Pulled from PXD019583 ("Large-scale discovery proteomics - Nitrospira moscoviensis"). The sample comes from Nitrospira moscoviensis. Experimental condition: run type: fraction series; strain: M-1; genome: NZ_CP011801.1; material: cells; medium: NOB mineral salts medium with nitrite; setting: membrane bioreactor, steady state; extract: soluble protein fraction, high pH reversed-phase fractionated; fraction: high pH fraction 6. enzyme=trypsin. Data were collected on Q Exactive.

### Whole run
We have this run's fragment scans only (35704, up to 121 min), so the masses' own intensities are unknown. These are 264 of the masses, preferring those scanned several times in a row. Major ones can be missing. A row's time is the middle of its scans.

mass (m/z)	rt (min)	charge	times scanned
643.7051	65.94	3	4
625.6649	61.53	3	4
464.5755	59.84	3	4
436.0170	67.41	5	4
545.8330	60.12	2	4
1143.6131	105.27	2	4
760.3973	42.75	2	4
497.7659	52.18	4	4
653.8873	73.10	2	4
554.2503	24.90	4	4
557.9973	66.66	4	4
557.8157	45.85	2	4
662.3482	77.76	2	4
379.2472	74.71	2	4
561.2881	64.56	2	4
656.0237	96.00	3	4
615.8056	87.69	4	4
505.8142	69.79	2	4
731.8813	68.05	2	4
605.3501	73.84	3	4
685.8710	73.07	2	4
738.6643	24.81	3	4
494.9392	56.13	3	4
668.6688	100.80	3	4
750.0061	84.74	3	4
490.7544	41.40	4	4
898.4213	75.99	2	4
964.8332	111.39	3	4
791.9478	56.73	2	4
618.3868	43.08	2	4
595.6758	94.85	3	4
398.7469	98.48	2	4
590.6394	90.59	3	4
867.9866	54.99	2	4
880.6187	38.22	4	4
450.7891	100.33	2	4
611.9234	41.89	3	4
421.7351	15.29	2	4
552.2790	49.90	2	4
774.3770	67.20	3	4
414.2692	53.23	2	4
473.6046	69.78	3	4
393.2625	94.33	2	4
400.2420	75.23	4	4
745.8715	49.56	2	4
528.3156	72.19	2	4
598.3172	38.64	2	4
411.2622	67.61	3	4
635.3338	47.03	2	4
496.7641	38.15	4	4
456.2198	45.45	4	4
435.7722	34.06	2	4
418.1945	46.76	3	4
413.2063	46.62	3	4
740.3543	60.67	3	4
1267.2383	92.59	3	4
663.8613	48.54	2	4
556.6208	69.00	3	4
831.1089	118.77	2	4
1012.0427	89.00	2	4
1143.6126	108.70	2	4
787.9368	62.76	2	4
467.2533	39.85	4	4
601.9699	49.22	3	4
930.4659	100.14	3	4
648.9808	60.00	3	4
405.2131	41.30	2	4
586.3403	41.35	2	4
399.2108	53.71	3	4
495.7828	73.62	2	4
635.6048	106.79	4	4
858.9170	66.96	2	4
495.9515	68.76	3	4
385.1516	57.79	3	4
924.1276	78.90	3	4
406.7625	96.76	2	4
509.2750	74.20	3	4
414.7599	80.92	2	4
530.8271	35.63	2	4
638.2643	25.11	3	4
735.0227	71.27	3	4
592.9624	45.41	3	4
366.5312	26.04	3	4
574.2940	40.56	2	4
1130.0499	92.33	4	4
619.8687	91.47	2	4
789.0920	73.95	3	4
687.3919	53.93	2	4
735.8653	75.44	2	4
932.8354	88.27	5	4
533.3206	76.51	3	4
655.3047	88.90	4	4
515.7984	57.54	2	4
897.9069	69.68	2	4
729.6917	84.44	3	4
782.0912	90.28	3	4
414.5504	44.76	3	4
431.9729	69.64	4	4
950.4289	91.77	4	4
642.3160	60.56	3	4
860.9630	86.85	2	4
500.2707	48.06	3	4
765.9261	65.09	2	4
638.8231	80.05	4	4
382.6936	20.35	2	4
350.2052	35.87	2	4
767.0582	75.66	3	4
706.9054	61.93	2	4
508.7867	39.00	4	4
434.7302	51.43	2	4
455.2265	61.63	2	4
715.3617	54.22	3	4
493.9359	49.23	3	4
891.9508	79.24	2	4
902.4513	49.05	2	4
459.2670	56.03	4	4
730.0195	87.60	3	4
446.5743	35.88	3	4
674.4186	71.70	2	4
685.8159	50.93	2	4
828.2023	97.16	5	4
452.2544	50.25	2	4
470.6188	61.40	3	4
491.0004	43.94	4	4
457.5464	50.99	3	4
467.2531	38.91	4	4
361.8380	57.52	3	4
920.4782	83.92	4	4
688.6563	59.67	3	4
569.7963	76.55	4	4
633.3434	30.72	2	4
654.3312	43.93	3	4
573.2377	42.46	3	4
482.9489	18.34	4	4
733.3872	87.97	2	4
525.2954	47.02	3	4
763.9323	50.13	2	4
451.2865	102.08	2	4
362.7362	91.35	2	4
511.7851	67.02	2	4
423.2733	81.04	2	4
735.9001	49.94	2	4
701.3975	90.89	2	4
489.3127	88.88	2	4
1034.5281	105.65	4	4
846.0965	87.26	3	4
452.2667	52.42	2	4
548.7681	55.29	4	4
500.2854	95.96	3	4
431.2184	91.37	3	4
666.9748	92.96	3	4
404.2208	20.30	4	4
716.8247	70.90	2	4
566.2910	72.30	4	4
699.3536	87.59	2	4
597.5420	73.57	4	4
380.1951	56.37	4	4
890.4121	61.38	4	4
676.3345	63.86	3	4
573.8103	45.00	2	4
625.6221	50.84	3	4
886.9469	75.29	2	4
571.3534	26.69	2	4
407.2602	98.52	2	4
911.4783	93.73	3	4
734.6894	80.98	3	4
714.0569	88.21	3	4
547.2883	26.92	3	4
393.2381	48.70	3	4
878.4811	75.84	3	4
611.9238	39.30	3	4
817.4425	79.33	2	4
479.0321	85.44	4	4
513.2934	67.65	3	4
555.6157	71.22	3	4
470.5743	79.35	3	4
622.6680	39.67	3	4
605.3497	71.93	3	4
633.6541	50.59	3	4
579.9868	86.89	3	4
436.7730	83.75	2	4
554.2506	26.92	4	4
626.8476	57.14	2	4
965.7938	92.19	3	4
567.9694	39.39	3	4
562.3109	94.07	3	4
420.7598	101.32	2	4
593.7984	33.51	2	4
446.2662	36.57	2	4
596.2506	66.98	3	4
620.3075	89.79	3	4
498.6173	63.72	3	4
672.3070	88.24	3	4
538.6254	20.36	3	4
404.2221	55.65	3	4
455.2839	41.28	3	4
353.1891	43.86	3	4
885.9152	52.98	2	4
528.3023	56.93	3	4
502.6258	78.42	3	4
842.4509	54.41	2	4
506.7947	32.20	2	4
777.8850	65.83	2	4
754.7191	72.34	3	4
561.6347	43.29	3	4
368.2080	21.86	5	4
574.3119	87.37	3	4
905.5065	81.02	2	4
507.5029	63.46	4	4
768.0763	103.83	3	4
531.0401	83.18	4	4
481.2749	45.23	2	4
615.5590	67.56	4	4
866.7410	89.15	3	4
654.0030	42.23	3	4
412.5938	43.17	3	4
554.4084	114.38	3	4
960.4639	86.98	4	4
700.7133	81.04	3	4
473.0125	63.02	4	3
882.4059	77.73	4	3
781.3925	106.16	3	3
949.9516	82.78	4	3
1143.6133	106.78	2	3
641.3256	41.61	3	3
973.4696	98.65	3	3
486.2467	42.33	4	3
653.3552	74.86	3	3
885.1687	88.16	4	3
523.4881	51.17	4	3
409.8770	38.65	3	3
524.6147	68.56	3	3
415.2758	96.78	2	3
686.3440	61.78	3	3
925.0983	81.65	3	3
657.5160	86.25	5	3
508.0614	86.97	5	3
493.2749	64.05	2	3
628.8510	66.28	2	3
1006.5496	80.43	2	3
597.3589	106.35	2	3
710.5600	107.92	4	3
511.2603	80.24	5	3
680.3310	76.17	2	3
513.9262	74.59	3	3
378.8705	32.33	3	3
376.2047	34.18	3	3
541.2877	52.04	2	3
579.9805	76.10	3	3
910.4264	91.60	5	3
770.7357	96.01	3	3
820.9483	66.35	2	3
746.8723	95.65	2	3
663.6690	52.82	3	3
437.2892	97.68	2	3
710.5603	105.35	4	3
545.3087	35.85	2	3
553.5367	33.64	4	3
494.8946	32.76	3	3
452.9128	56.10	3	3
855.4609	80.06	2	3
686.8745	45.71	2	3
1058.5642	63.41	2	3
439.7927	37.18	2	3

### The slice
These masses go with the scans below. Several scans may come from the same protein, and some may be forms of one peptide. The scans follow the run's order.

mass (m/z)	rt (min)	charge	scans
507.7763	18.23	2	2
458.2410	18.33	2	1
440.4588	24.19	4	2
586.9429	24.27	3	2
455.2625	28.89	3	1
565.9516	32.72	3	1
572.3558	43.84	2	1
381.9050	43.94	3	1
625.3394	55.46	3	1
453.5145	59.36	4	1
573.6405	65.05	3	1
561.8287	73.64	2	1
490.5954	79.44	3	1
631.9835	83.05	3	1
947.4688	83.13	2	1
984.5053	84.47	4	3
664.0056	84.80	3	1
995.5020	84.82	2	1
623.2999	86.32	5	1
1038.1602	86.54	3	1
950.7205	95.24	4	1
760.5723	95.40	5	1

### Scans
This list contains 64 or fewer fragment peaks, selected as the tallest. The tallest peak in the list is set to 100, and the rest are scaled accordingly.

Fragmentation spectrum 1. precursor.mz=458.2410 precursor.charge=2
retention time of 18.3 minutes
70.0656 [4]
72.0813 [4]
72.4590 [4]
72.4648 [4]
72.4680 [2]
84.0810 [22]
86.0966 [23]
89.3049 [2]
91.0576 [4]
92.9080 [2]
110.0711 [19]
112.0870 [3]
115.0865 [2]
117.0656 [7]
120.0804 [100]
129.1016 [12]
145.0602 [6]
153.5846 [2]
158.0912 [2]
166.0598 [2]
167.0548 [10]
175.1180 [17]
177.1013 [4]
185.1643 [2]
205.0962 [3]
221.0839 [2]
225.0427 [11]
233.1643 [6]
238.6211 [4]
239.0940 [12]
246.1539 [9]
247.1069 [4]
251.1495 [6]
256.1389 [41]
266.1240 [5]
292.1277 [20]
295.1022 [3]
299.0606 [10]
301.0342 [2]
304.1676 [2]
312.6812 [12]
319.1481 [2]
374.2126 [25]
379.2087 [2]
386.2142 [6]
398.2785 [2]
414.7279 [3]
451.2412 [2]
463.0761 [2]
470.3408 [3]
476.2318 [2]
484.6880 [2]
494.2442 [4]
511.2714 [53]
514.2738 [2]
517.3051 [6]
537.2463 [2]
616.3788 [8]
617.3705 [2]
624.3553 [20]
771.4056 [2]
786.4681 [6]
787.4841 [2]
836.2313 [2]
Suggested sequence: SGFLHQAR
Est. probability: 0.99
Protein: Corrinoid adenosyltransferase (yvqK, A0A0K2GBC6)
Peak labels: Imm-L/I = 86.0966 | Imm-H = 110.0711 | Imm-R-NH3 = 112.0870 | a2 = 117.0656 | Imm-F = 120.0804 | b2 = 145.0602 | y1-NH3 = 158.0912 | y1 = 175.1180 | internal GF-CO = 177.1013 | internal GF = 205.0962 | y2 = 246.1539 | internal LH = 251.1495 | y4(2+) = 256.1389 | internal HQ = 266.1240 | b3 = 292.1277 | y5-NH3(2+) = 304.1676 | y5(2+) = 312.6812 | y3 = 374.2126 | internal LHQ = 379.2087 | y6(2+) = 386.2142 | y7(2+) = 414.7279 | y4-NH3 = 494.2442 | y4 = 511.2714 | y5 = 624.3553

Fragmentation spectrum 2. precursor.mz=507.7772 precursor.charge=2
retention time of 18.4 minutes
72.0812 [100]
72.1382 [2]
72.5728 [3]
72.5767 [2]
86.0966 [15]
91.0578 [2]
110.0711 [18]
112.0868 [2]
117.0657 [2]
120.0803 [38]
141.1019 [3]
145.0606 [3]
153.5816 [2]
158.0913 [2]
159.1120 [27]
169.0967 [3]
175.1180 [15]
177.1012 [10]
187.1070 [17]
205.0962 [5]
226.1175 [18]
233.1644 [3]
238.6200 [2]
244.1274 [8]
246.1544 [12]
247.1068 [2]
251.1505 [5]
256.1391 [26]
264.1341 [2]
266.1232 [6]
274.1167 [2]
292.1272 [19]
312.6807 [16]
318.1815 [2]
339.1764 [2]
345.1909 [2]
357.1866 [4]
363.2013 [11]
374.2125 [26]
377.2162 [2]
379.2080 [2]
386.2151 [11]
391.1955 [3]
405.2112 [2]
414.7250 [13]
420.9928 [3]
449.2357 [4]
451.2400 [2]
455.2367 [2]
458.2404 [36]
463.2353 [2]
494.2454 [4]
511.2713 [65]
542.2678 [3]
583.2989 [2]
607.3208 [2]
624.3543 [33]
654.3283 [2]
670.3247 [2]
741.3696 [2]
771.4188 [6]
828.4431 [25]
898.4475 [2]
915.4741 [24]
Against scan 1, this peptide measures about 99.07 Da heavier. The peaks in common include scan 1's y2, y3, y4, y4(2+), y5, y5(2+), y6(2+) and y7(2+). Moved by the same mass: scan 1's b2 to 244.1274 (b3 here), b3 to 391.1955 (b4 here).
Suggested sequence: VSGFLHQAR
Est. probability: 0.99
Protein: Corrinoid adenosyltransferase (yvqK, A0A0K2GBC6)
Peak labels: Imm-V = 72.0812 | Imm-L/I = 86.0966 | Imm-H = 110.0711 | Imm-R-NH3 = 112.0868 | internal SG-CO = 117.0657 | Imm-F = 120.0803 | internal SG = 145.0606 | y1-NH3 = 158.0913 | a2 = 159.1120 | b2-H2O = 169.0967 | y1 = 175.1180 | internal GF-CO = 177.1012 | b2 = 187.1070 | internal GF = 205.0962 | b3-H2O = 226.1175 | b3 = 244.1274 | y2 = 246.1544 | internal LH = 251.1505 | y4(2+) = 256.1391 | internal HQ = 266.1232 | internal SGF-H2O = 274.1167 | internal SGF = 292.1272 | y5(2+) = 312.6807 | internal GFL = 318.1815 | y3-NH3 = 357.1866 | a4 = 363.2013 | y3 = 374.2125 | internal LHQ = 379.2080 | y6(2+) = 386.2151 | b4 = 391.1955 | internal SGFL = 405.2112 | y7(2+) = 414.7250 | y8-H2O(2+) = 449.2357 | internal GFLH = 455.2367 | y8(2+) = 458.2404 | y4-NH3 = 494.2454 | y4 = 511.2713 | y5 = 624.3543 | y6 = 771.4188 | y7 = 828.4431 | y8-NH3 = 898.4475 | y8 = 915.4741

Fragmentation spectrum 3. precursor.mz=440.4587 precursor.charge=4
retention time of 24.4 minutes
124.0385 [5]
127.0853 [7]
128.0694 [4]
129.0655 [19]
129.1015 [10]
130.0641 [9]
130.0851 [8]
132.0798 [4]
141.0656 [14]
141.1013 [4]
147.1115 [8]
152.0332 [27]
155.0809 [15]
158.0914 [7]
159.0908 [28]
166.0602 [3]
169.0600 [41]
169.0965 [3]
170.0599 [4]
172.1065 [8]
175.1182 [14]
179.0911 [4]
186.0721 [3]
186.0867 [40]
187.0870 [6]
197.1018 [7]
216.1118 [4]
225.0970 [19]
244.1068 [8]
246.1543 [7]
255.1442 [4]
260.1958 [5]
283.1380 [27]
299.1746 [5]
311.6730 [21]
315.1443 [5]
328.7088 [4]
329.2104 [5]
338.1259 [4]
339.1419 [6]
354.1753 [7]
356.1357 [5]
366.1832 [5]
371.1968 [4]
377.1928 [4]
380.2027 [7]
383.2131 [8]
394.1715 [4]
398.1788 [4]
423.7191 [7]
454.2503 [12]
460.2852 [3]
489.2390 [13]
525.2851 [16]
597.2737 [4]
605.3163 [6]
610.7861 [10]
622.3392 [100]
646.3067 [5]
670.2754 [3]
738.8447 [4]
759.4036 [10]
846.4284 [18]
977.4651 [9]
Suggested sequence: GQPGQAGWMSHPAAHAR
Est. probability: 0.99
Protein: TldD/PmbA family protein (NITMOv2_4831, A0A0K2GK14)
Peak labels: internal PG-CO = 127.0853 | internal AG = 129.0655 | internal PA-CO = 141.1013 | internal PG = 155.0809 | a2 = 158.0914 | Imm-W = 159.0908 | b2-NH3 = 169.0600 | internal PA = 169.0965 | y1 = 175.1182 | b2 = 186.0867 | internal SH-CO = 197.1018 | internal GW-CO = 216.1118 | internal SH = 225.0970 | internal GW = 244.1068 | y2 = 246.1543 | a3 = 255.1442 | b3 = 283.1380 | y6(2+) = 311.6730 | internal AGW = 315.1443 | internal MSH-H2O = 338.1259 | internal PGQA = 354.1753 | internal MSH = 356.1357 | y3-NH3 = 366.1832 | internal HPAA = 377.1928 | y7(2+) = 380.2027 | y3 = 383.2131 | y8(2+) = 423.7191 | y4 = 454.2503 | y9(2+) = 489.2390 | y5 = 525.2851 | internal PGQAGW = 597.2737 | y6-NH3 = 605.3163 | y11(2+) = 610.7861 | y6 = 622.3392 | y12(2+) = 646.3067 | y14(2+) = 738.8447 | y7 = 759.4036 | y8 = 846.4284 | y9 = 977.4651

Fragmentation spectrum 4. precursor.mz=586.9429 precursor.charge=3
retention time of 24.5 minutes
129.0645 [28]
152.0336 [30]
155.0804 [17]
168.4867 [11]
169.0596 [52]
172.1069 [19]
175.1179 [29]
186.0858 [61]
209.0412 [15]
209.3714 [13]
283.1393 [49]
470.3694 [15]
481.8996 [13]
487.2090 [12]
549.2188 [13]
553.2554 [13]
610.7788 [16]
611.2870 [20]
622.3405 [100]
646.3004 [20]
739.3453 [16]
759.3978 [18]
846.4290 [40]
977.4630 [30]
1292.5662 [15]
Same neutral mass as scan 3, in a different charge state and at about the same time. Recurring here: scan 3's b3, y1, y6, y7, y8, y9, y11(2+) and y12(2+).
Suggested sequence: GQPGQAGWMSHPAAHAR
Est. probability: 0.99
Protein: TldD/PmbA family protein (NITMOv2_4831, A0A0K2GK14)
Peak labels: internal AG = 129.0645 | internal PG = 155.0804 | b2-NH3 = 169.0596 | y1 = 175.1179 | b2 = 186.0858 | b3 = 283.1393 | y11(2+) = 610.7788 | y6 = 622.3405 | y12(2+) = 646.3004 | y7 = 759.3978 | y8 = 846.4290 | y9 = 977.4630

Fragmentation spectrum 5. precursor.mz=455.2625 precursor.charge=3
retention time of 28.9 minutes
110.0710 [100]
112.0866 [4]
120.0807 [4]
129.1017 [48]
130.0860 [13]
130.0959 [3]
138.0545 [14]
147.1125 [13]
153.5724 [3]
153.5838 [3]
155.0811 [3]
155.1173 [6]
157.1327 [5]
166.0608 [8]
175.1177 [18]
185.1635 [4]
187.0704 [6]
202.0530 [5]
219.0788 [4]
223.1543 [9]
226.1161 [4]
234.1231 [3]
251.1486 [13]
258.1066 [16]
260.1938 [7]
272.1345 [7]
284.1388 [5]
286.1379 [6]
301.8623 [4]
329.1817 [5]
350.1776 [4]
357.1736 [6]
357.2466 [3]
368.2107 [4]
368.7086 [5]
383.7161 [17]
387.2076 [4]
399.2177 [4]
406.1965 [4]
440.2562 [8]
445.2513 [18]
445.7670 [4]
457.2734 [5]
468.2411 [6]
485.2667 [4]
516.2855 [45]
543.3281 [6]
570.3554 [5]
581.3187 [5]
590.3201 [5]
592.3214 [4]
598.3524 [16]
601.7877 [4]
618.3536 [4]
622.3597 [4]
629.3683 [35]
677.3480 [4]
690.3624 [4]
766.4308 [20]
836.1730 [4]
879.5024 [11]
Suggested sequence: KADAVIHLAGVNR
Est. probability: 0.99
Protein: Uncharacterized protein (NITMOv2_3488, A0A0K2GFZ4)
Peak labels: Imm-H = 110.0710 | Imm-R-NH3 = 112.0866 | y1 = 175.1177 | internal AD = 187.0704 | internal IH-CO = 223.1543 | internal IH = 251.1486 | internal ADA = 258.1066 | y2-NH3 = 272.1345 | internal DAV = 286.1379 | internal ADAV = 357.1736 | b7(2+) = 368.2107 | y7(2+) = 383.7161 | y8(2+) = 440.2562 | y4 = 445.2513 | a5 = 457.2734 | b5-NH3 = 468.2411 | b5 = 485.2667 | y5 = 516.2855 | a6 = 570.3554 | b6-NH3 = 581.3187 | b6 = 598.3524 | y12(2+) = 618.3536 | y6 = 629.3683 | y7 = 766.4308 | y8 = 879.5024

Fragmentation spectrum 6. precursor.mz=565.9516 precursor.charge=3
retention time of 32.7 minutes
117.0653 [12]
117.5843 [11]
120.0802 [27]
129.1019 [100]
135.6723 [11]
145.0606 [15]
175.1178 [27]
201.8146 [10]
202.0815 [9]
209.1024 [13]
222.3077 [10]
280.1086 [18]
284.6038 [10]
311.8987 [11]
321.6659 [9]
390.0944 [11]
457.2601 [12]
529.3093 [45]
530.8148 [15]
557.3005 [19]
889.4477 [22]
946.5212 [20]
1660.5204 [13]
Suggested sequence: SGGQC[+57.0215]FISTTKPGVTR
Est. probability: 0.90
Protein: Uncharacterized protein (NITMOv2_3488, A0A0K2GFZ4)
Peak labels: a2 = 117.0653 | Imm-F = 120.0802 | b2 = 145.0606 | y1 = 175.1178 | b3 = 202.0815 | y5 = 529.3093 | y9 = 946.5212

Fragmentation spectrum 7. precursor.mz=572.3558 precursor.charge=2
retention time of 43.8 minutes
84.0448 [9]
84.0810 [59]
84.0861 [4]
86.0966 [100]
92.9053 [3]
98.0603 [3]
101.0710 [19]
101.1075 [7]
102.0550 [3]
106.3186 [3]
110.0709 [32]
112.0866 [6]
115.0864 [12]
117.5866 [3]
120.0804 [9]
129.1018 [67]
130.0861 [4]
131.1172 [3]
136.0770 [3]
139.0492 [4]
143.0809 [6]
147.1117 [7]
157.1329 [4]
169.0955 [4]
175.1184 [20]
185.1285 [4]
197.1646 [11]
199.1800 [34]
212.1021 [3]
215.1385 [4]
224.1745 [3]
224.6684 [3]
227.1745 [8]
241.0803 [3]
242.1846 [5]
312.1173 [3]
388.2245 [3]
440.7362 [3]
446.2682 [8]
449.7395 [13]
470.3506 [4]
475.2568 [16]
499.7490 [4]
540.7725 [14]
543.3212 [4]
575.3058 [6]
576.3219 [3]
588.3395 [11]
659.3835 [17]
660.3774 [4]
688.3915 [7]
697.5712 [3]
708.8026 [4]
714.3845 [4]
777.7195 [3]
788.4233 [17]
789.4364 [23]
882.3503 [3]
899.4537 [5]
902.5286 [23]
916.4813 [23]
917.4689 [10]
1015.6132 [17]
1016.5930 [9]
Suggested sequence: KLLTLEGTLR
Est. probability: 0.99
Protein: Methylated-DNA--protein-cysteine methyltransferase (ogt, A0A0K2GK77)
Peak labels: Imm-E-H2O = 84.0448 | Imm-K-NH3 = 84.0810 | Imm-L/I = 86.0966 | a1 = 101.1075 | Imm-E = 102.0550 | Imm-R-NH3 = 112.0866 | y1 = 175.1184 | b2-H2O = 224.1745 | b2 = 242.1846 | y4 = 446.2682 | y5 = 575.3058 | y6 = 688.3915 | y7 = 789.4364 | y8 = 902.5286 | y9 = 1015.6132
Looks chimeric with: IIQEALSNVR, charge 2, m/z 571.83; its peaks: b2 = 227.1745 | y3 = 388.2245 | y4 = 475.2568 | y5 = 588.3395 | y7 = 788.4233 | y8 = 916.4813

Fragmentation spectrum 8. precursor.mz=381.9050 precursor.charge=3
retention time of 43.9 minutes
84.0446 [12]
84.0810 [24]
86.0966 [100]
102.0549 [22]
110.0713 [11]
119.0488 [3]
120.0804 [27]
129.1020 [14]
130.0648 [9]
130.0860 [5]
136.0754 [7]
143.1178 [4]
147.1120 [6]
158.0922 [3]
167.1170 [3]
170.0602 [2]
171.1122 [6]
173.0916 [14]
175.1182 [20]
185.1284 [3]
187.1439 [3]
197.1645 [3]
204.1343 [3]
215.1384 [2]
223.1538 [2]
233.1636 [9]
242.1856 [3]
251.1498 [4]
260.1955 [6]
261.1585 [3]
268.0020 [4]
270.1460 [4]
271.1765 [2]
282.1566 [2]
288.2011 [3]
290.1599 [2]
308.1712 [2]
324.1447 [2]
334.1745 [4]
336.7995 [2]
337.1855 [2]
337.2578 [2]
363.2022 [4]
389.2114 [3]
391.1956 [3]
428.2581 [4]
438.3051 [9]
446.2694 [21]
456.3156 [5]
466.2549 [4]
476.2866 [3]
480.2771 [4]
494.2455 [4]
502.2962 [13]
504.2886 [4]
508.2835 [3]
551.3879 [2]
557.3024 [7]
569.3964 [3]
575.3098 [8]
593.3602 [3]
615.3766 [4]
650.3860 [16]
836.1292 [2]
Same neutral mass as scan 7, in a different charge state and at about the same time. Shared peaks include scan 7's b2, y1, y4 and y5.
Suggested sequence: KLLTLEGTLR
Est. probability: 0.99
Protein: Methylated-DNA--protein-cysteine methyltransferase (ogt, A0A0K2GK77)
Peak labels: Imm-E-H2O = 84.0446 | Imm-K-NH3 = 84.0810 | Imm-L/I = 86.0966 | Imm-E = 102.0549 | y1-NH3 = 158.0922 | y1 = 175.1182 | b2 = 242.1856 | y2-NH3 = 271.1765 | y2 = 288.2011 | b3-H2O = 337.2578 | y4-H2O = 428.2581 | b4-H2O = 438.3051 | y4 = 446.2694 | b4 = 456.3156 | b5-H2O = 551.3879 | y5-H2O = 557.3024 | b5 = 569.3964 | y5 = 575.3098

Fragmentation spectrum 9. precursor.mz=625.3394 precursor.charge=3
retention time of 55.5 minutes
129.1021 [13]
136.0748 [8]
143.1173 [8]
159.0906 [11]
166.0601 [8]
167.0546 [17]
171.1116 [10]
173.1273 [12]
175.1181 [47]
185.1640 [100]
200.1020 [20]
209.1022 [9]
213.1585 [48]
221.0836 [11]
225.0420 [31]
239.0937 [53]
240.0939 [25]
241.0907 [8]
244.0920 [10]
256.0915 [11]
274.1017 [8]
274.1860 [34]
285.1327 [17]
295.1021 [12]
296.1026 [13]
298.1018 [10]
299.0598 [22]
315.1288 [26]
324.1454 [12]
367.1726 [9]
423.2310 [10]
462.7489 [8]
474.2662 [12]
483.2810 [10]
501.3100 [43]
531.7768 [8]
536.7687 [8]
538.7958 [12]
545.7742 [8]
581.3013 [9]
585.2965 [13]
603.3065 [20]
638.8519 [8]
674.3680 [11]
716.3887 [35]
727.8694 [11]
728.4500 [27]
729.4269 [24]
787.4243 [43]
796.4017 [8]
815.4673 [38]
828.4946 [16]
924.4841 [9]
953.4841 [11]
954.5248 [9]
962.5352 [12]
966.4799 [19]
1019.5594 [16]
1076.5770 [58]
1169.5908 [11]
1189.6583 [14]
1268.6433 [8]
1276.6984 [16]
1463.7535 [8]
Suggested sequence: IVAQDASLGGFSGGLPTKR
Est. probability: 0.99
Protein: Methylated-DNA--protein-cysteine methyltransferase (ogt, A0A0K2GK77)
Peak labels: y1 = 175.1181 | a2 = 185.1640 | b2 = 213.1585 | internal DAS-H2O = 256.0915 | internal DAS = 274.1017 | internal AQD = 315.1288 | y4 = 501.3100 | y11(2+) = 538.7958 | y13(2+) = 638.8519 | y14(2+) = 674.3680 | y8 = 815.4673 | y9 = 962.5352 | y10 = 1019.5594 | y11 = 1076.5770 | y12 = 1189.6583 | y13 = 1276.6984
Looks chimeric with: ATIHWVSASHAIEAEVR, charge 3, m/z 626.32; its peaks: y2 = 274.1860 | b4 = 423.2310 | y4 = 474.2662 | y5 = 603.3065 | y6 = 716.3887 | y7 = 787.4243 | y8 = 924.4841 | b9 = 953.4841 | y11 = 1169.5908

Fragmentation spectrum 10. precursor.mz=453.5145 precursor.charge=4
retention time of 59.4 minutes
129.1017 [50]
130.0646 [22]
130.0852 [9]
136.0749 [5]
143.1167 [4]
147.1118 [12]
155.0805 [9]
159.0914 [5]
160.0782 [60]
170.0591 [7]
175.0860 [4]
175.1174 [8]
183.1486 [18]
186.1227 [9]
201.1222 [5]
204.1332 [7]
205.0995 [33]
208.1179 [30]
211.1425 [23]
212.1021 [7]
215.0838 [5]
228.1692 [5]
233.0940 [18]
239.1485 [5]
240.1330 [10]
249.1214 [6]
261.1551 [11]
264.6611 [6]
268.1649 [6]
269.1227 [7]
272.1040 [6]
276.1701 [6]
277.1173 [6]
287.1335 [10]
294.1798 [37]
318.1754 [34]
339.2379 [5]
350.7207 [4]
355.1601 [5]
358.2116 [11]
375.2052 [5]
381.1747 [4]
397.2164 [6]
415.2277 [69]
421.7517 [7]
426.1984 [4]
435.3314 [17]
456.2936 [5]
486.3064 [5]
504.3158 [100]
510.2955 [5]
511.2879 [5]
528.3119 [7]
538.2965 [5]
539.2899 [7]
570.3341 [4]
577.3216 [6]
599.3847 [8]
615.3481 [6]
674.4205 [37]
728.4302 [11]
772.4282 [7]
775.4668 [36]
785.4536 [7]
Suggested sequence: QKDLAPLKEFILPGGGK
Est. probability: 0.90
Protein: Corrinoid adenosyltransferase (yvqK, A0A0K2GBC6)
Peak labels: y1-H2O = 129.1017 | y1-NH3 = 130.0852 | y1 = 147.1118 | y2-H2O = 186.1227 | y2 = 204.1332 | y5(2+) = 208.1179 | internal PGG = 212.1021 | b2-H2O = 239.1485 | b2-NH3 = 240.1330 | y3 = 261.1551 | y6(2+) = 264.6611 | internal LPG = 268.1649 | internal PGGG = 269.1227 | y4 = 318.1754 | internal PLK = 339.2379 | b3-NH3 = 355.1601 | y5 = 415.2277 | y6-NH3 = 511.2879 | y6 = 528.3119 | b5-H2O = 538.2965 | internal PLKEF = 615.3481 | internal PLKEFI = 728.4302

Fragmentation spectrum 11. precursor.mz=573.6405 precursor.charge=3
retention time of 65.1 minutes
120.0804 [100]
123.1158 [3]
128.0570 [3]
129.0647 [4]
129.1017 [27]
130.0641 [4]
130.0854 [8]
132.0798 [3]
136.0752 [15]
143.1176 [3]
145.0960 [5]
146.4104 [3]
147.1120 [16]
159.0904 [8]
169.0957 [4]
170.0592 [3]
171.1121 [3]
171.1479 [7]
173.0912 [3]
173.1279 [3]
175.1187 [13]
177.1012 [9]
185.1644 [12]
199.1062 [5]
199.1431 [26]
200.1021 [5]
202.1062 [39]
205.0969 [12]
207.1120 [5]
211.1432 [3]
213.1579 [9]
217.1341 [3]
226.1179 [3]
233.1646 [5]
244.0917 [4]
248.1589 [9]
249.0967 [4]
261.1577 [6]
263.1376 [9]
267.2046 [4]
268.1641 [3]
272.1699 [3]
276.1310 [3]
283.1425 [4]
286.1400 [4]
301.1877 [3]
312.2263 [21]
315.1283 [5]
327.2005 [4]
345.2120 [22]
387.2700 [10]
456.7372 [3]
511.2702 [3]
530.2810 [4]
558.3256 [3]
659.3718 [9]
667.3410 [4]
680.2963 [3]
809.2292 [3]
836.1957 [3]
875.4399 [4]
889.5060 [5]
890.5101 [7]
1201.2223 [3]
Suggested sequence: IVAQDASLGGFSGGLPTK isolated at M+1
Est. probability: 0.90
Protein: Methylated-DNA--protein-cysteine methyltransferase (ogt, A0A0K2GK77)
Peak labels: Imm-F = 120.0804 | y1-H2O = 129.1017 | y1-NH3 = 130.0854 | y1 = 147.1120 | a2 = 185.1644 | b2 = 213.1579 | y2 = 248.1589 | internal GLP = 268.1641 | internal AQD = 315.1283 | y3-H2O = 327.2005 | y3 = 345.2120 | y7 = 659.3718 | b7-H2O = 667.3410

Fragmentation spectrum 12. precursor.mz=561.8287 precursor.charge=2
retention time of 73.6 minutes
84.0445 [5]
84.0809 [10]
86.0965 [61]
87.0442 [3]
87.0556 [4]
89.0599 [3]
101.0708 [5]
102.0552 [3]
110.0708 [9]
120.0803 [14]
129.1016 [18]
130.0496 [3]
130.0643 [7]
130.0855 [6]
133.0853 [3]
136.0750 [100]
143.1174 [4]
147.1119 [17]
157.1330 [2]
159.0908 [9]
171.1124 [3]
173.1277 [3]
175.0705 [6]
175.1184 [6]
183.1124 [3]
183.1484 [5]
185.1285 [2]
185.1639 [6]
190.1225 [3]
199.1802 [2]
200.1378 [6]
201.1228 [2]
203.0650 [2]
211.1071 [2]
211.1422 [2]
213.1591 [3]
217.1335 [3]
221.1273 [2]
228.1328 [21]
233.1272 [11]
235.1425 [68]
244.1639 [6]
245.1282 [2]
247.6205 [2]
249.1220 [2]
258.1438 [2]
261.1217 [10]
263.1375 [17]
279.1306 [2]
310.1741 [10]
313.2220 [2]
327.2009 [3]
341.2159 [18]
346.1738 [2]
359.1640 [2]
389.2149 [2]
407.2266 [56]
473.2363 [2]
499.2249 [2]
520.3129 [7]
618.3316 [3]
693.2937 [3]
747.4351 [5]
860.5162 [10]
Suggested sequence: YVLNLLPYK
Est. probability: 0.99
Protein: ADP/GDP-polyphosphate phosphotransferase (NITMOv2_3951, A0A0K2GHC4)
Peak labels: Imm-K-NH3 = 84.0809 | Imm-L/I = 86.0965 | Imm-N = 87.0556 | y1-H2O = 129.1016 | y1-NH3 = 130.0855 | Imm-Y = 136.0750 | y1 = 147.1119 | internal LP-CO = 183.1484 | internal VL-CO = 185.1639 | internal LN-CO = 200.1378 | internal LP = 211.1422 | internal VL = 213.1591 | internal LN = 228.1328 | internal PY-CO = 233.1272 | a2 = 235.1425 | b2-H2O = 245.1282 | internal PY = 261.1217 | b2 = 263.1375 | y2 = 310.1741 | internal VLN = 327.2009 | internal LNL = 341.2159 | y3-H2O = 389.2149 | y3 = 407.2266 | b4-NH3 = 473.2363 | y4 = 520.3129 | y6 = 747.4351 | y7 = 860.5162

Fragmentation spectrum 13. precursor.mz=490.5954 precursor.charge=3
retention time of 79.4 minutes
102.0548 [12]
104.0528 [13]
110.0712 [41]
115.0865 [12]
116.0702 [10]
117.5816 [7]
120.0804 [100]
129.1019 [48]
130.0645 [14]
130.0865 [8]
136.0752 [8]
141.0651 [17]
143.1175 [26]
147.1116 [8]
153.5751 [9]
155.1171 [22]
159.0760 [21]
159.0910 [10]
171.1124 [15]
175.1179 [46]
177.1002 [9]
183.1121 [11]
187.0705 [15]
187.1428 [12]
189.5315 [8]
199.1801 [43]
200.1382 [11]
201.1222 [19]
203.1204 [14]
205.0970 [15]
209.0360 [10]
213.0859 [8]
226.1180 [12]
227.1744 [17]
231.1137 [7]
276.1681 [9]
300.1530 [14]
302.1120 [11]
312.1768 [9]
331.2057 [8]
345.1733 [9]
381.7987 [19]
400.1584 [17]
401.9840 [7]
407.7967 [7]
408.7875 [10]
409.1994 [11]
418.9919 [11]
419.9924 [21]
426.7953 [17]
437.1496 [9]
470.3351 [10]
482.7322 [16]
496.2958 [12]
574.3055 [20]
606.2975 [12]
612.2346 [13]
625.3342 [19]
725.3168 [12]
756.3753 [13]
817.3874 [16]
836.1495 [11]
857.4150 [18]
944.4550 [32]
Suggested sequence: ADLLLSTMEALHR
Est. probability: 0.99
Protein: TldD/PmbA family protein (NITMOv2_4831, A0A0K2GK14)
Peak labels: Imm-E = 102.0548 | Imm-M = 104.0528 | Imm-H = 110.0712 | a2 = 159.0760 | y1 = 175.1179 | b2 = 187.0705 | b3 = 300.1530 | y2 = 312.1768 | y4 = 496.2958 | y5 = 625.3342 | y6 = 756.3753 | y7 = 857.4150 | y8 = 944.4550
Looks chimeric with: DFHPDLVAVFGADHVYR, charge 4, m/z 490.24; its peaks: b3 = 400.1584 | y4 = 574.3055 | b5 = 612.2346 | b6 = 725.3168 | y7 = 817.3874

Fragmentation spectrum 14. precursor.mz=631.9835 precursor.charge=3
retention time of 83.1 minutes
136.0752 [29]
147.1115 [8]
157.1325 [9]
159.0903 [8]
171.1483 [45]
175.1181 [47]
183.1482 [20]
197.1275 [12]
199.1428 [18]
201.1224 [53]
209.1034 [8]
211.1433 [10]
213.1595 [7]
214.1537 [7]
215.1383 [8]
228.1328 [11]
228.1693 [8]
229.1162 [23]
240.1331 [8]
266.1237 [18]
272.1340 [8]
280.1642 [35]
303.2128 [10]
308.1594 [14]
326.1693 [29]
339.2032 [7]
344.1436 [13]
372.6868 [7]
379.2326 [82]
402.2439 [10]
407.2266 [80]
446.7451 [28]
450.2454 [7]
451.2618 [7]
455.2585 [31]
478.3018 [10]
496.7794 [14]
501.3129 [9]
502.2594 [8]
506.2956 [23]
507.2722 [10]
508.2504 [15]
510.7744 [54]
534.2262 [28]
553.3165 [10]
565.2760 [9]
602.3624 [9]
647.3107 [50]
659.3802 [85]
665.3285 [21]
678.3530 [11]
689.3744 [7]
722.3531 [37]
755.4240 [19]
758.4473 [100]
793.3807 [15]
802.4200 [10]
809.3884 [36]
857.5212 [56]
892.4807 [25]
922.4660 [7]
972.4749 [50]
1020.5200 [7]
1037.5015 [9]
Suggested sequence: DRFDLPLDLSGGTGFQR
Est. probability: 0.99
Protein: Methylated-DNA--protein-cysteine methyltransferase (ogt, A0A0K2GK77)
Peak labels: y1 = 175.1181 | b2 = 272.1340 | internal DLP = 326.1693 | b6(2+) = 372.6868 | y3 = 450.2454 | y4 = 507.2722 | b4 = 534.2262 | b5 = 647.3107 | y6 = 665.3285 | y7 = 722.3531 | y8 = 809.3884 | y9 = 922.4660 | b8 = 972.4749 | y10 = 1037.5015

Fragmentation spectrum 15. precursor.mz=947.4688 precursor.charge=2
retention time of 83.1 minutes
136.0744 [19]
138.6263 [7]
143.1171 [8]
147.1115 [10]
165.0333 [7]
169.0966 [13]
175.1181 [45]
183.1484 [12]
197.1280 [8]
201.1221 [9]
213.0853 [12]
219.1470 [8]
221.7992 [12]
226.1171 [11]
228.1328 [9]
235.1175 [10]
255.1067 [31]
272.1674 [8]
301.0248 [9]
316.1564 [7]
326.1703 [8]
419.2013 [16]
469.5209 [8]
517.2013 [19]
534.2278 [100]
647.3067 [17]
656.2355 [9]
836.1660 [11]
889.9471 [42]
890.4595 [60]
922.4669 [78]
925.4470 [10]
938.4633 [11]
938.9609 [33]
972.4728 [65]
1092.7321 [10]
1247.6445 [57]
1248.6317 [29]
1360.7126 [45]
The same neutral mass as scan 14, at another charge and at about the same time. Shared peaks include that scan's b4, b5, b8, y1 and y9.
Suggested sequence: DRFDLPLDLSGGTGFQR
Est. probability: 0.90
Protein: Methylated-DNA--protein-cysteine methyltransferase (ogt, A0A0K2GK77)
Peak labels: y1 = 175.1181 | internal LS = 201.1221 | b2-NH3 = 255.1067 | internal DLP = 326.1703 | b3 = 419.2013 | b4-NH3 = 517.2013 | b4 = 534.2278 | b5 = 647.3067 | y9 = 922.4669 | precursor-H2O(2+) = 938.4633 | precursor-NH3(2+) = 938.9609 | b8 = 972.4728 | y13 = 1360.7126

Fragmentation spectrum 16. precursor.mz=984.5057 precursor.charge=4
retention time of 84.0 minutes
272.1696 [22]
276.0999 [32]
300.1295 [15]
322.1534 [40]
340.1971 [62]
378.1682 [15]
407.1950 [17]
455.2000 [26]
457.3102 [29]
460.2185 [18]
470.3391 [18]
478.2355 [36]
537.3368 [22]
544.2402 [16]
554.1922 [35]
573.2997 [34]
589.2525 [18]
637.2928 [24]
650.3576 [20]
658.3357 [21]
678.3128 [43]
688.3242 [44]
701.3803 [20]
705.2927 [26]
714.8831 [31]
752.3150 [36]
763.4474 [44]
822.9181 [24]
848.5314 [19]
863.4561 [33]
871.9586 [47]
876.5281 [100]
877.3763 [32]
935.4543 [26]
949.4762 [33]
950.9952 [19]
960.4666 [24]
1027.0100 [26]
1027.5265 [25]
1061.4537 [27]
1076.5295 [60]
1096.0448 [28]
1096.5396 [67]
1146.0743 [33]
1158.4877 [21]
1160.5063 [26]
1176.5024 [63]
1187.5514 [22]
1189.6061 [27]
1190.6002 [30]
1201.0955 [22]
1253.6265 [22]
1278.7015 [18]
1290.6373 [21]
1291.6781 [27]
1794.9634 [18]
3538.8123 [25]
Suggested sequence: no reliable match

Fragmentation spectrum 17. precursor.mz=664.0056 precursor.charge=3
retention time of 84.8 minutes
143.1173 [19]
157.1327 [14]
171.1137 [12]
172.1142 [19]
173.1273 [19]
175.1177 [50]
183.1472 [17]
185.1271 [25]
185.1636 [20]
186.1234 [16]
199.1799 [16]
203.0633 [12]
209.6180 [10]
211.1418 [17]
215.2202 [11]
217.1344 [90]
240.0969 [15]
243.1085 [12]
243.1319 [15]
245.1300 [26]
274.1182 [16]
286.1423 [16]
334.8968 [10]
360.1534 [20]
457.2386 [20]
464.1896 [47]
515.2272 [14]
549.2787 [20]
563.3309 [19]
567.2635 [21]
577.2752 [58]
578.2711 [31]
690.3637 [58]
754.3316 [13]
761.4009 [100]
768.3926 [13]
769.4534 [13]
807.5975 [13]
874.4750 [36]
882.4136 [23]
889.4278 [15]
Suggested sequence: MIGVSNVSAEQLALLC[+57.0215]ER
Est. probability: 0.90
Protein: Putative 2,5-diketo-D-gluconic acid reductase (NITMOv2_2022, A0A0K2GC65)
Peak labels: internal IG-CO = 143.1173 | internal LA-CO = 157.1327 | internal IG = 171.1137 | y1 = 175.1177 | internal LA = 185.1271 | a2 = 217.1344 | b2 = 245.1300 | internal LC[+57.0215] = 274.1182 | y3 = 464.1896 | y4 = 577.2752 | y5 = 690.3637 | y6 = 761.4009 | y7 = 874.4750

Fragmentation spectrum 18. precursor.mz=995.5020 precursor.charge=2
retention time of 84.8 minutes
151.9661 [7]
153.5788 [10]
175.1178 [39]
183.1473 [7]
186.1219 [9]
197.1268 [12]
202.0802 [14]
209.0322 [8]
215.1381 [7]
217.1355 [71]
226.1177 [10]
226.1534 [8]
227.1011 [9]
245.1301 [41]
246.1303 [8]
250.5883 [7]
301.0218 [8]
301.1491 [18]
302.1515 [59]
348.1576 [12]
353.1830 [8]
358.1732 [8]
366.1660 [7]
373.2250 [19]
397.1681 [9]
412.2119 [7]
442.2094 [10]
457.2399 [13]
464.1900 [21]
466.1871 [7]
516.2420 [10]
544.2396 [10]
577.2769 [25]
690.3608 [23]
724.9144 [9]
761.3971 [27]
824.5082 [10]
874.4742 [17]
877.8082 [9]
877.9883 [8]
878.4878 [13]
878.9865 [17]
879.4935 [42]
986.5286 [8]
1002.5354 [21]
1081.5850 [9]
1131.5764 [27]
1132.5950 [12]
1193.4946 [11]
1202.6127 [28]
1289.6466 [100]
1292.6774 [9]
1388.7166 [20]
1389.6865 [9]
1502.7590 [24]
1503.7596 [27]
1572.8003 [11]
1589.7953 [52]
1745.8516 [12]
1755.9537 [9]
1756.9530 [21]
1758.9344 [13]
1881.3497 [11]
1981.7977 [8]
The same neutral mass as scan 17, at another charge and at about the same time. The peaks in common include that scan's b2, y1, y3, y4, y5, y6 and y7.
Suggested sequence: MIGVSNVSAEQLALLC[+57.0215]ER
Est. probability: 0.99
Protein: Putative 2,5-diketo-D-gluconic acid reductase (NITMOv2_2022, A0A0K2GC65)
Peak labels: y1 = 175.1178 | internal SN = 202.0802 | a2 = 217.1355 | b2 = 245.1301 | internal VSN = 301.1491 | b3 = 302.1515 | internal GVSN = 358.1732 | y3 = 464.1900 | y4 = 577.2769 | y5 = 690.3608 | y6 = 761.3971 | y7 = 874.4742 | y8 = 1002.5354 | y9 = 1131.5764 | y10 = 1202.6127 | y11 = 1289.6466 | y12 = 1388.7166 | y13 = 1502.7590 | y13 13C = 1503.7596 | y14 = 1589.7953

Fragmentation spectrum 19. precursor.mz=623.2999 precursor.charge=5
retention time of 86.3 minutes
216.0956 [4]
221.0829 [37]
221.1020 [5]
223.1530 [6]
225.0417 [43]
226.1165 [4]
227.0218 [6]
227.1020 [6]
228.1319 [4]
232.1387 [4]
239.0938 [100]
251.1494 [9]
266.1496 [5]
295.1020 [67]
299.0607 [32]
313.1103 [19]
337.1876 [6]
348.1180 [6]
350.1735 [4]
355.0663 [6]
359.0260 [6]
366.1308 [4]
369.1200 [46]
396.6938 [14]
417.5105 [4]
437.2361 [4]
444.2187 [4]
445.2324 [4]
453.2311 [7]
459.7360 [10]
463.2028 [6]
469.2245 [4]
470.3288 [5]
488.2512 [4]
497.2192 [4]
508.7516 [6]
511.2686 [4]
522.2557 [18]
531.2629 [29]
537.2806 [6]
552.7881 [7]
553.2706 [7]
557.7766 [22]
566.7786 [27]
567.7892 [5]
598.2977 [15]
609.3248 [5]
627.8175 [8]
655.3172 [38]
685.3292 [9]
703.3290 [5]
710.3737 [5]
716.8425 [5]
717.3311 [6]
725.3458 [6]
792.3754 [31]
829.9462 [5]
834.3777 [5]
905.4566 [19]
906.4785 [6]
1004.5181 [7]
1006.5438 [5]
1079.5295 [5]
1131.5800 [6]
Suggested sequence: QSFESSLAHLHTEYLDSYVLHGPYYR
Est. probability: 0.90
Protein: Putative 2,5-diketo-D-gluconic acid reductase (NITMOv2_2022, A0A0K2GC65)
Peak labels: b2 = 216.0956 | y6(2+) = 396.6938 | y7(2+) = 453.2311 | y4 = 598.2977 | y10(2+) = 627.8175 | y5 = 655.3172 | y11(2+) = 685.3292 | b13-H2O(2+) = 725.3458 | y6 = 792.3754 | y7 = 905.4566 | y8 = 1004.5181

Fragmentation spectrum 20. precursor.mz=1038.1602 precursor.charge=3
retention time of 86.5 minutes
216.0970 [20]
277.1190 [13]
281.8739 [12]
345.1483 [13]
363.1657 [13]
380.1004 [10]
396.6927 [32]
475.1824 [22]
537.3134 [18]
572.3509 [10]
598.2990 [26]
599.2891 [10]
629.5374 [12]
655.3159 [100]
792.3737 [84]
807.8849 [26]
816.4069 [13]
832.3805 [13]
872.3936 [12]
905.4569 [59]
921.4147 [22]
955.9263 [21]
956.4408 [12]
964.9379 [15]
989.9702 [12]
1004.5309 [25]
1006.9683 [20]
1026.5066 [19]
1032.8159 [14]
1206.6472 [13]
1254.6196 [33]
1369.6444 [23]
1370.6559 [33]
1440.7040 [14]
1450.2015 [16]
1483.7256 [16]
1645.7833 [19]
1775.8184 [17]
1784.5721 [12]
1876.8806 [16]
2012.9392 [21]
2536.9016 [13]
Same neutral mass as scan 19, in a different charge state and at about the same time. Recurring here: that scan's b2, y4, y5, y6, y6(2+), y7 and y8.
Suggested sequence: QSFESSLAHLHTEYLDSYVLHGPYYR
Est. probability: 0.90
Protein: Putative 2,5-diketo-D-gluconic acid reductase (NITMOv2_2022, A0A0K2GC65)
Peak labels: b2 = 216.0970 | internal FE = 277.1190 | b3 = 363.1657 | y6(2+) = 396.6927 | b4-NH3 = 475.1824 | y4 = 598.2990 | y5 = 655.3159 | y6 = 792.3737 | b8-H2O = 832.3805 | y7 = 905.4569 | b16-NH3(2+) = 921.4147 | b17-NH3(2+) = 964.9379 | y8 = 1004.5309 | y16(2+) = 1006.9683 | y10 = 1254.6196 | y11 = 1369.6444 | y11 13C = 1370.6559 | y13 = 1645.7833 | y16 = 2012.9392

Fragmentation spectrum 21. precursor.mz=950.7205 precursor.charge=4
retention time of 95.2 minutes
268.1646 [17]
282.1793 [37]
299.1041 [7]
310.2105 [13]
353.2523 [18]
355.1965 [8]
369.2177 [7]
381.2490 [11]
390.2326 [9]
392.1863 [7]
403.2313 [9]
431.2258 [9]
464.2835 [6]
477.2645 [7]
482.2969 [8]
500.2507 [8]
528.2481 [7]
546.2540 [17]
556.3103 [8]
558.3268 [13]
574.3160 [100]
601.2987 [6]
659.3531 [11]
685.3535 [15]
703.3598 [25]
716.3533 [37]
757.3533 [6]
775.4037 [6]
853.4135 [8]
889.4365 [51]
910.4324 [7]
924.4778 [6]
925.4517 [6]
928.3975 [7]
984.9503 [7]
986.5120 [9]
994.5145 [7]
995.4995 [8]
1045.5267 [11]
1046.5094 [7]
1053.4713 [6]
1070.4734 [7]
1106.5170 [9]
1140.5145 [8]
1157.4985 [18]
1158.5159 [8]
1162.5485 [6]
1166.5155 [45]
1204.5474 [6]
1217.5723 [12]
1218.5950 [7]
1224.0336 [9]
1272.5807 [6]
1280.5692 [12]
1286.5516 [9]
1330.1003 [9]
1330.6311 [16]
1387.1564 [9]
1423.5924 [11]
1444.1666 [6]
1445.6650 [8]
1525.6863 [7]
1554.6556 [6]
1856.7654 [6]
Suggested sequence: APLVTPGLYDLVLDPEHLSLTMHESC[+57.0215]GHPSELDR isolated at M+1
Est. probability: 0.90
Protein: TldD/PmbA family protein (NITMOv2_4831, A0A0K2GK14)
Peak labels: internal PGL = 268.1646 | b3 = 282.1793 | internal PLV = 310.2105 | a4 = 353.2523 | internal VTPG = 355.1965 | b4 = 381.2490 | y3 = 403.2313 | internal PGLY = 431.2258 | b5-H2O = 464.2835 | b5 = 482.2969 | internal PGLYD = 546.2540 | y5-H2O = 601.2987 | y6 = 716.3533 | y7 = 853.4135 | y8 = 910.4324 | y16(2+) = 928.3975 | y17(2+) = 984.9503 | y18(2+) = 1053.4713 | y9 = 1070.4734 | y29(3+) = 1106.5170 | y10 = 1157.4985 | y20(2+) = 1166.5155 | y21(2+) = 1224.0336 | y22(2+) = 1280.5692 | y11 = 1286.5516 | y23(2+) = 1330.1003 | y12 = 1423.5924 | y25(2+) = 1444.1666 | y26(2+) = 1525.6863 | y13 = 1554.6556

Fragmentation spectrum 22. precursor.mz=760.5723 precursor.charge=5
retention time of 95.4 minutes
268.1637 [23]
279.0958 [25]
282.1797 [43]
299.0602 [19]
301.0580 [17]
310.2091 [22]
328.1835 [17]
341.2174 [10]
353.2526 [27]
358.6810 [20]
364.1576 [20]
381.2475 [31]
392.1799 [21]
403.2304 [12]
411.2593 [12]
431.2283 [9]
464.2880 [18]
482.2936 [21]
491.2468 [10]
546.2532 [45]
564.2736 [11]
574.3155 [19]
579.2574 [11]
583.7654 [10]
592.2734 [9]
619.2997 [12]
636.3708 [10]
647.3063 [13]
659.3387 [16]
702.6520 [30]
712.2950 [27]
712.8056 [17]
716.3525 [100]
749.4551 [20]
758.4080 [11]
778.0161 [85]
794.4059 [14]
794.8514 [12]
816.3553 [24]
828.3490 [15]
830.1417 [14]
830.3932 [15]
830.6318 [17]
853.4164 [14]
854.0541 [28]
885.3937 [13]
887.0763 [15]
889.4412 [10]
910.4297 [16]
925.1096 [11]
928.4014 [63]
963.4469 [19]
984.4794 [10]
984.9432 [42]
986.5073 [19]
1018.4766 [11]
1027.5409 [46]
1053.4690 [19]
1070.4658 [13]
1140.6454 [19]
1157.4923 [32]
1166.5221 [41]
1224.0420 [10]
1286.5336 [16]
Suggested sequence: APLVTPGLYDLVLDPEHLSLTMHESC[+57.0215]GHPSELDR
Est. probability: 0.99
Protein: TldD/PmbA family protein (NITMOv2_4831, A0A0K2GK14)
Peak labels: internal PGL = 268.1637 | internal YD = 279.0958 | b3 = 282.1797 | internal PLV = 310.2091 | internal DLV = 328.1835 | a4 = 353.2526 | y6(2+) = 358.6810 | internal PEH = 364.1576 | b4 = 381.2475 | internal LYD = 392.1799 | y3 = 403.2304 | internal PLVT = 411.2593 | internal PGLY = 431.2283 | b5-H2O = 464.2880 | b5 = 482.2936 | internal YDLV = 491.2468 | internal PGLYD = 546.2532 | internal PEHLS = 564.2736 | y10(2+) = 579.2574 | y5 = 619.2997 | b7 = 636.3708 | internal PGLYDL = 659.3387 | y18(3+) = 702.6520 | y12(2+) = 712.2950 | y6 = 716.3525 | b8 = 749.4551 | y20(3+) = 778.0161 | y21(3+) = 816.3553 | y14(2+) = 828.3490 | y7 = 853.4164 | y22(3+) = 854.0541 | y23(3+) = 887.0763 | y8 = 910.4297 | y16(2+) = 928.4014 | y17(2+) = 984.9432 | b10 = 1027.5409 | y18(2+) = 1053.4690 | y9 = 1070.4658 | y10 = 1157.4923 | y20(2+) = 1166.5221 | y21(2+) = 1224.0420 | y11 = 1286.5336

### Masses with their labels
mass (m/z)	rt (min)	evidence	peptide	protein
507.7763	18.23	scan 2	VSGFLHQAR	yvqK
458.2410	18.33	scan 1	SGFLHQAR	yvqK
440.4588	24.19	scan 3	GQPGQAGWMSHPAAHAR	TldD/PmbA family protein (A0A0K2GK14)
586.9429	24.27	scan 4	GQPGQAGWMSHPAAHAR	TldD/PmbA family protein (A0A0K2GK14)
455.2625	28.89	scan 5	KADAVIHLAGVNR	Uncharacterized protein (A0A0K2GFZ4)
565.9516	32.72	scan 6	SGGQC[+57.0215]FISTTKPGVTR	Uncharacterized protein (A0A0K2GFZ4)
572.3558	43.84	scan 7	KLLTLEGTLR	ogt
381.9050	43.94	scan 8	KLLTLEGTLR	ogt
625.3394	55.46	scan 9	IVAQDASLGGFSGGLPTKR	ogt
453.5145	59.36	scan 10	QKDLAPLKEFILPGGGK	yvqK
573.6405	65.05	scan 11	IVAQDASLGGFSGGLPTK isolated at M+1	ogt
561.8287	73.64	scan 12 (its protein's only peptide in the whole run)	YVLNLLPYK	ADP/GDP-polyphosphate phosphotransferase (A0A0K2GHC4) (rests on one peptide)
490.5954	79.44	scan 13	ADLLLSTMEALHR	TldD/PmbA family protein (A0A0K2GK14)
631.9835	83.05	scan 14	DRFDLPLDLSGGTGFQR	ogt
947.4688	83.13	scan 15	DRFDLPLDLSGGTGFQR	ogt
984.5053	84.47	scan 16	unknown	-
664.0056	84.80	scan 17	MIGVSNVSAEQLALLC[+57.0215]ER	Putative 2,5-diketo-D-gluconic acid reductase (A0A0K2GC65)
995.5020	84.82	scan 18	MIGVSNVSAEQLALLC[+57.0215]ER	Putative 2,5-diketo-D-gluconic acid reductase (A0A0K2GC65)
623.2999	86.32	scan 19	QSFESSLAHLHTEYLDSYVLHGPYYR	Putative 2,5-diketo-D-gluconic acid reductase (A0A0K2GC65)
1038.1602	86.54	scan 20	QSFESSLAHLHTEYLDSYVLHGPYYR	Putative 2,5-diketo-D-gluconic acid reductase (A0A0K2GC65)
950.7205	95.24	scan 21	APLVTPGLYDLVLDPEHLSLTMHESC[+57.0215]GHPSELDR isolated at M+1	TldD/PmbA family protein (A0A0K2GK14)
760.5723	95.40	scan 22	APLVTPGLYDLVLDPEHLSLTMHESC[+57.0215]GHPSELDR	TldD/PmbA family protein (A0A0K2GK14)

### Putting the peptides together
- Scans 1, 2 and 10: 3 peptides of Corrinoid adenosyltransferase (yvqK, A0A0K2GBC6). These scans cover residues 112-137 of its 198 residues.
- Scans 3, 4, 13, 21 and 22: 3 peptides of TldD/PmbA family protein (NITMOv2_4831, A0A0K2GK14). These scans cover residues 129-141, 229-262 and 456-472 of its 484 residues.
- Scans 5 and 6: 2 peptides of Uncharacterized protein (NITMOv2_3488, A0A0K2GFZ4). These scans cover residues 49-61 and 267-282 of its 368 residues.
- Scans 7, 8, 9, 11, 14 and 15: 4 peptides of Methylated-DNA--protein-cysteine methyltransferase (ogt, A0A0K2GK77). These scans cover residues 77-93 and 144-172 of its 175 residues.
- Scans 17, 18, 19 and 20: 2 peptides of Putative 2,5-diketo-D-gluconic acid reductase (NITMOv2_2022, A0A0K2GC65). These scans cover residues 101-126 and 151-168 of its 279 residues.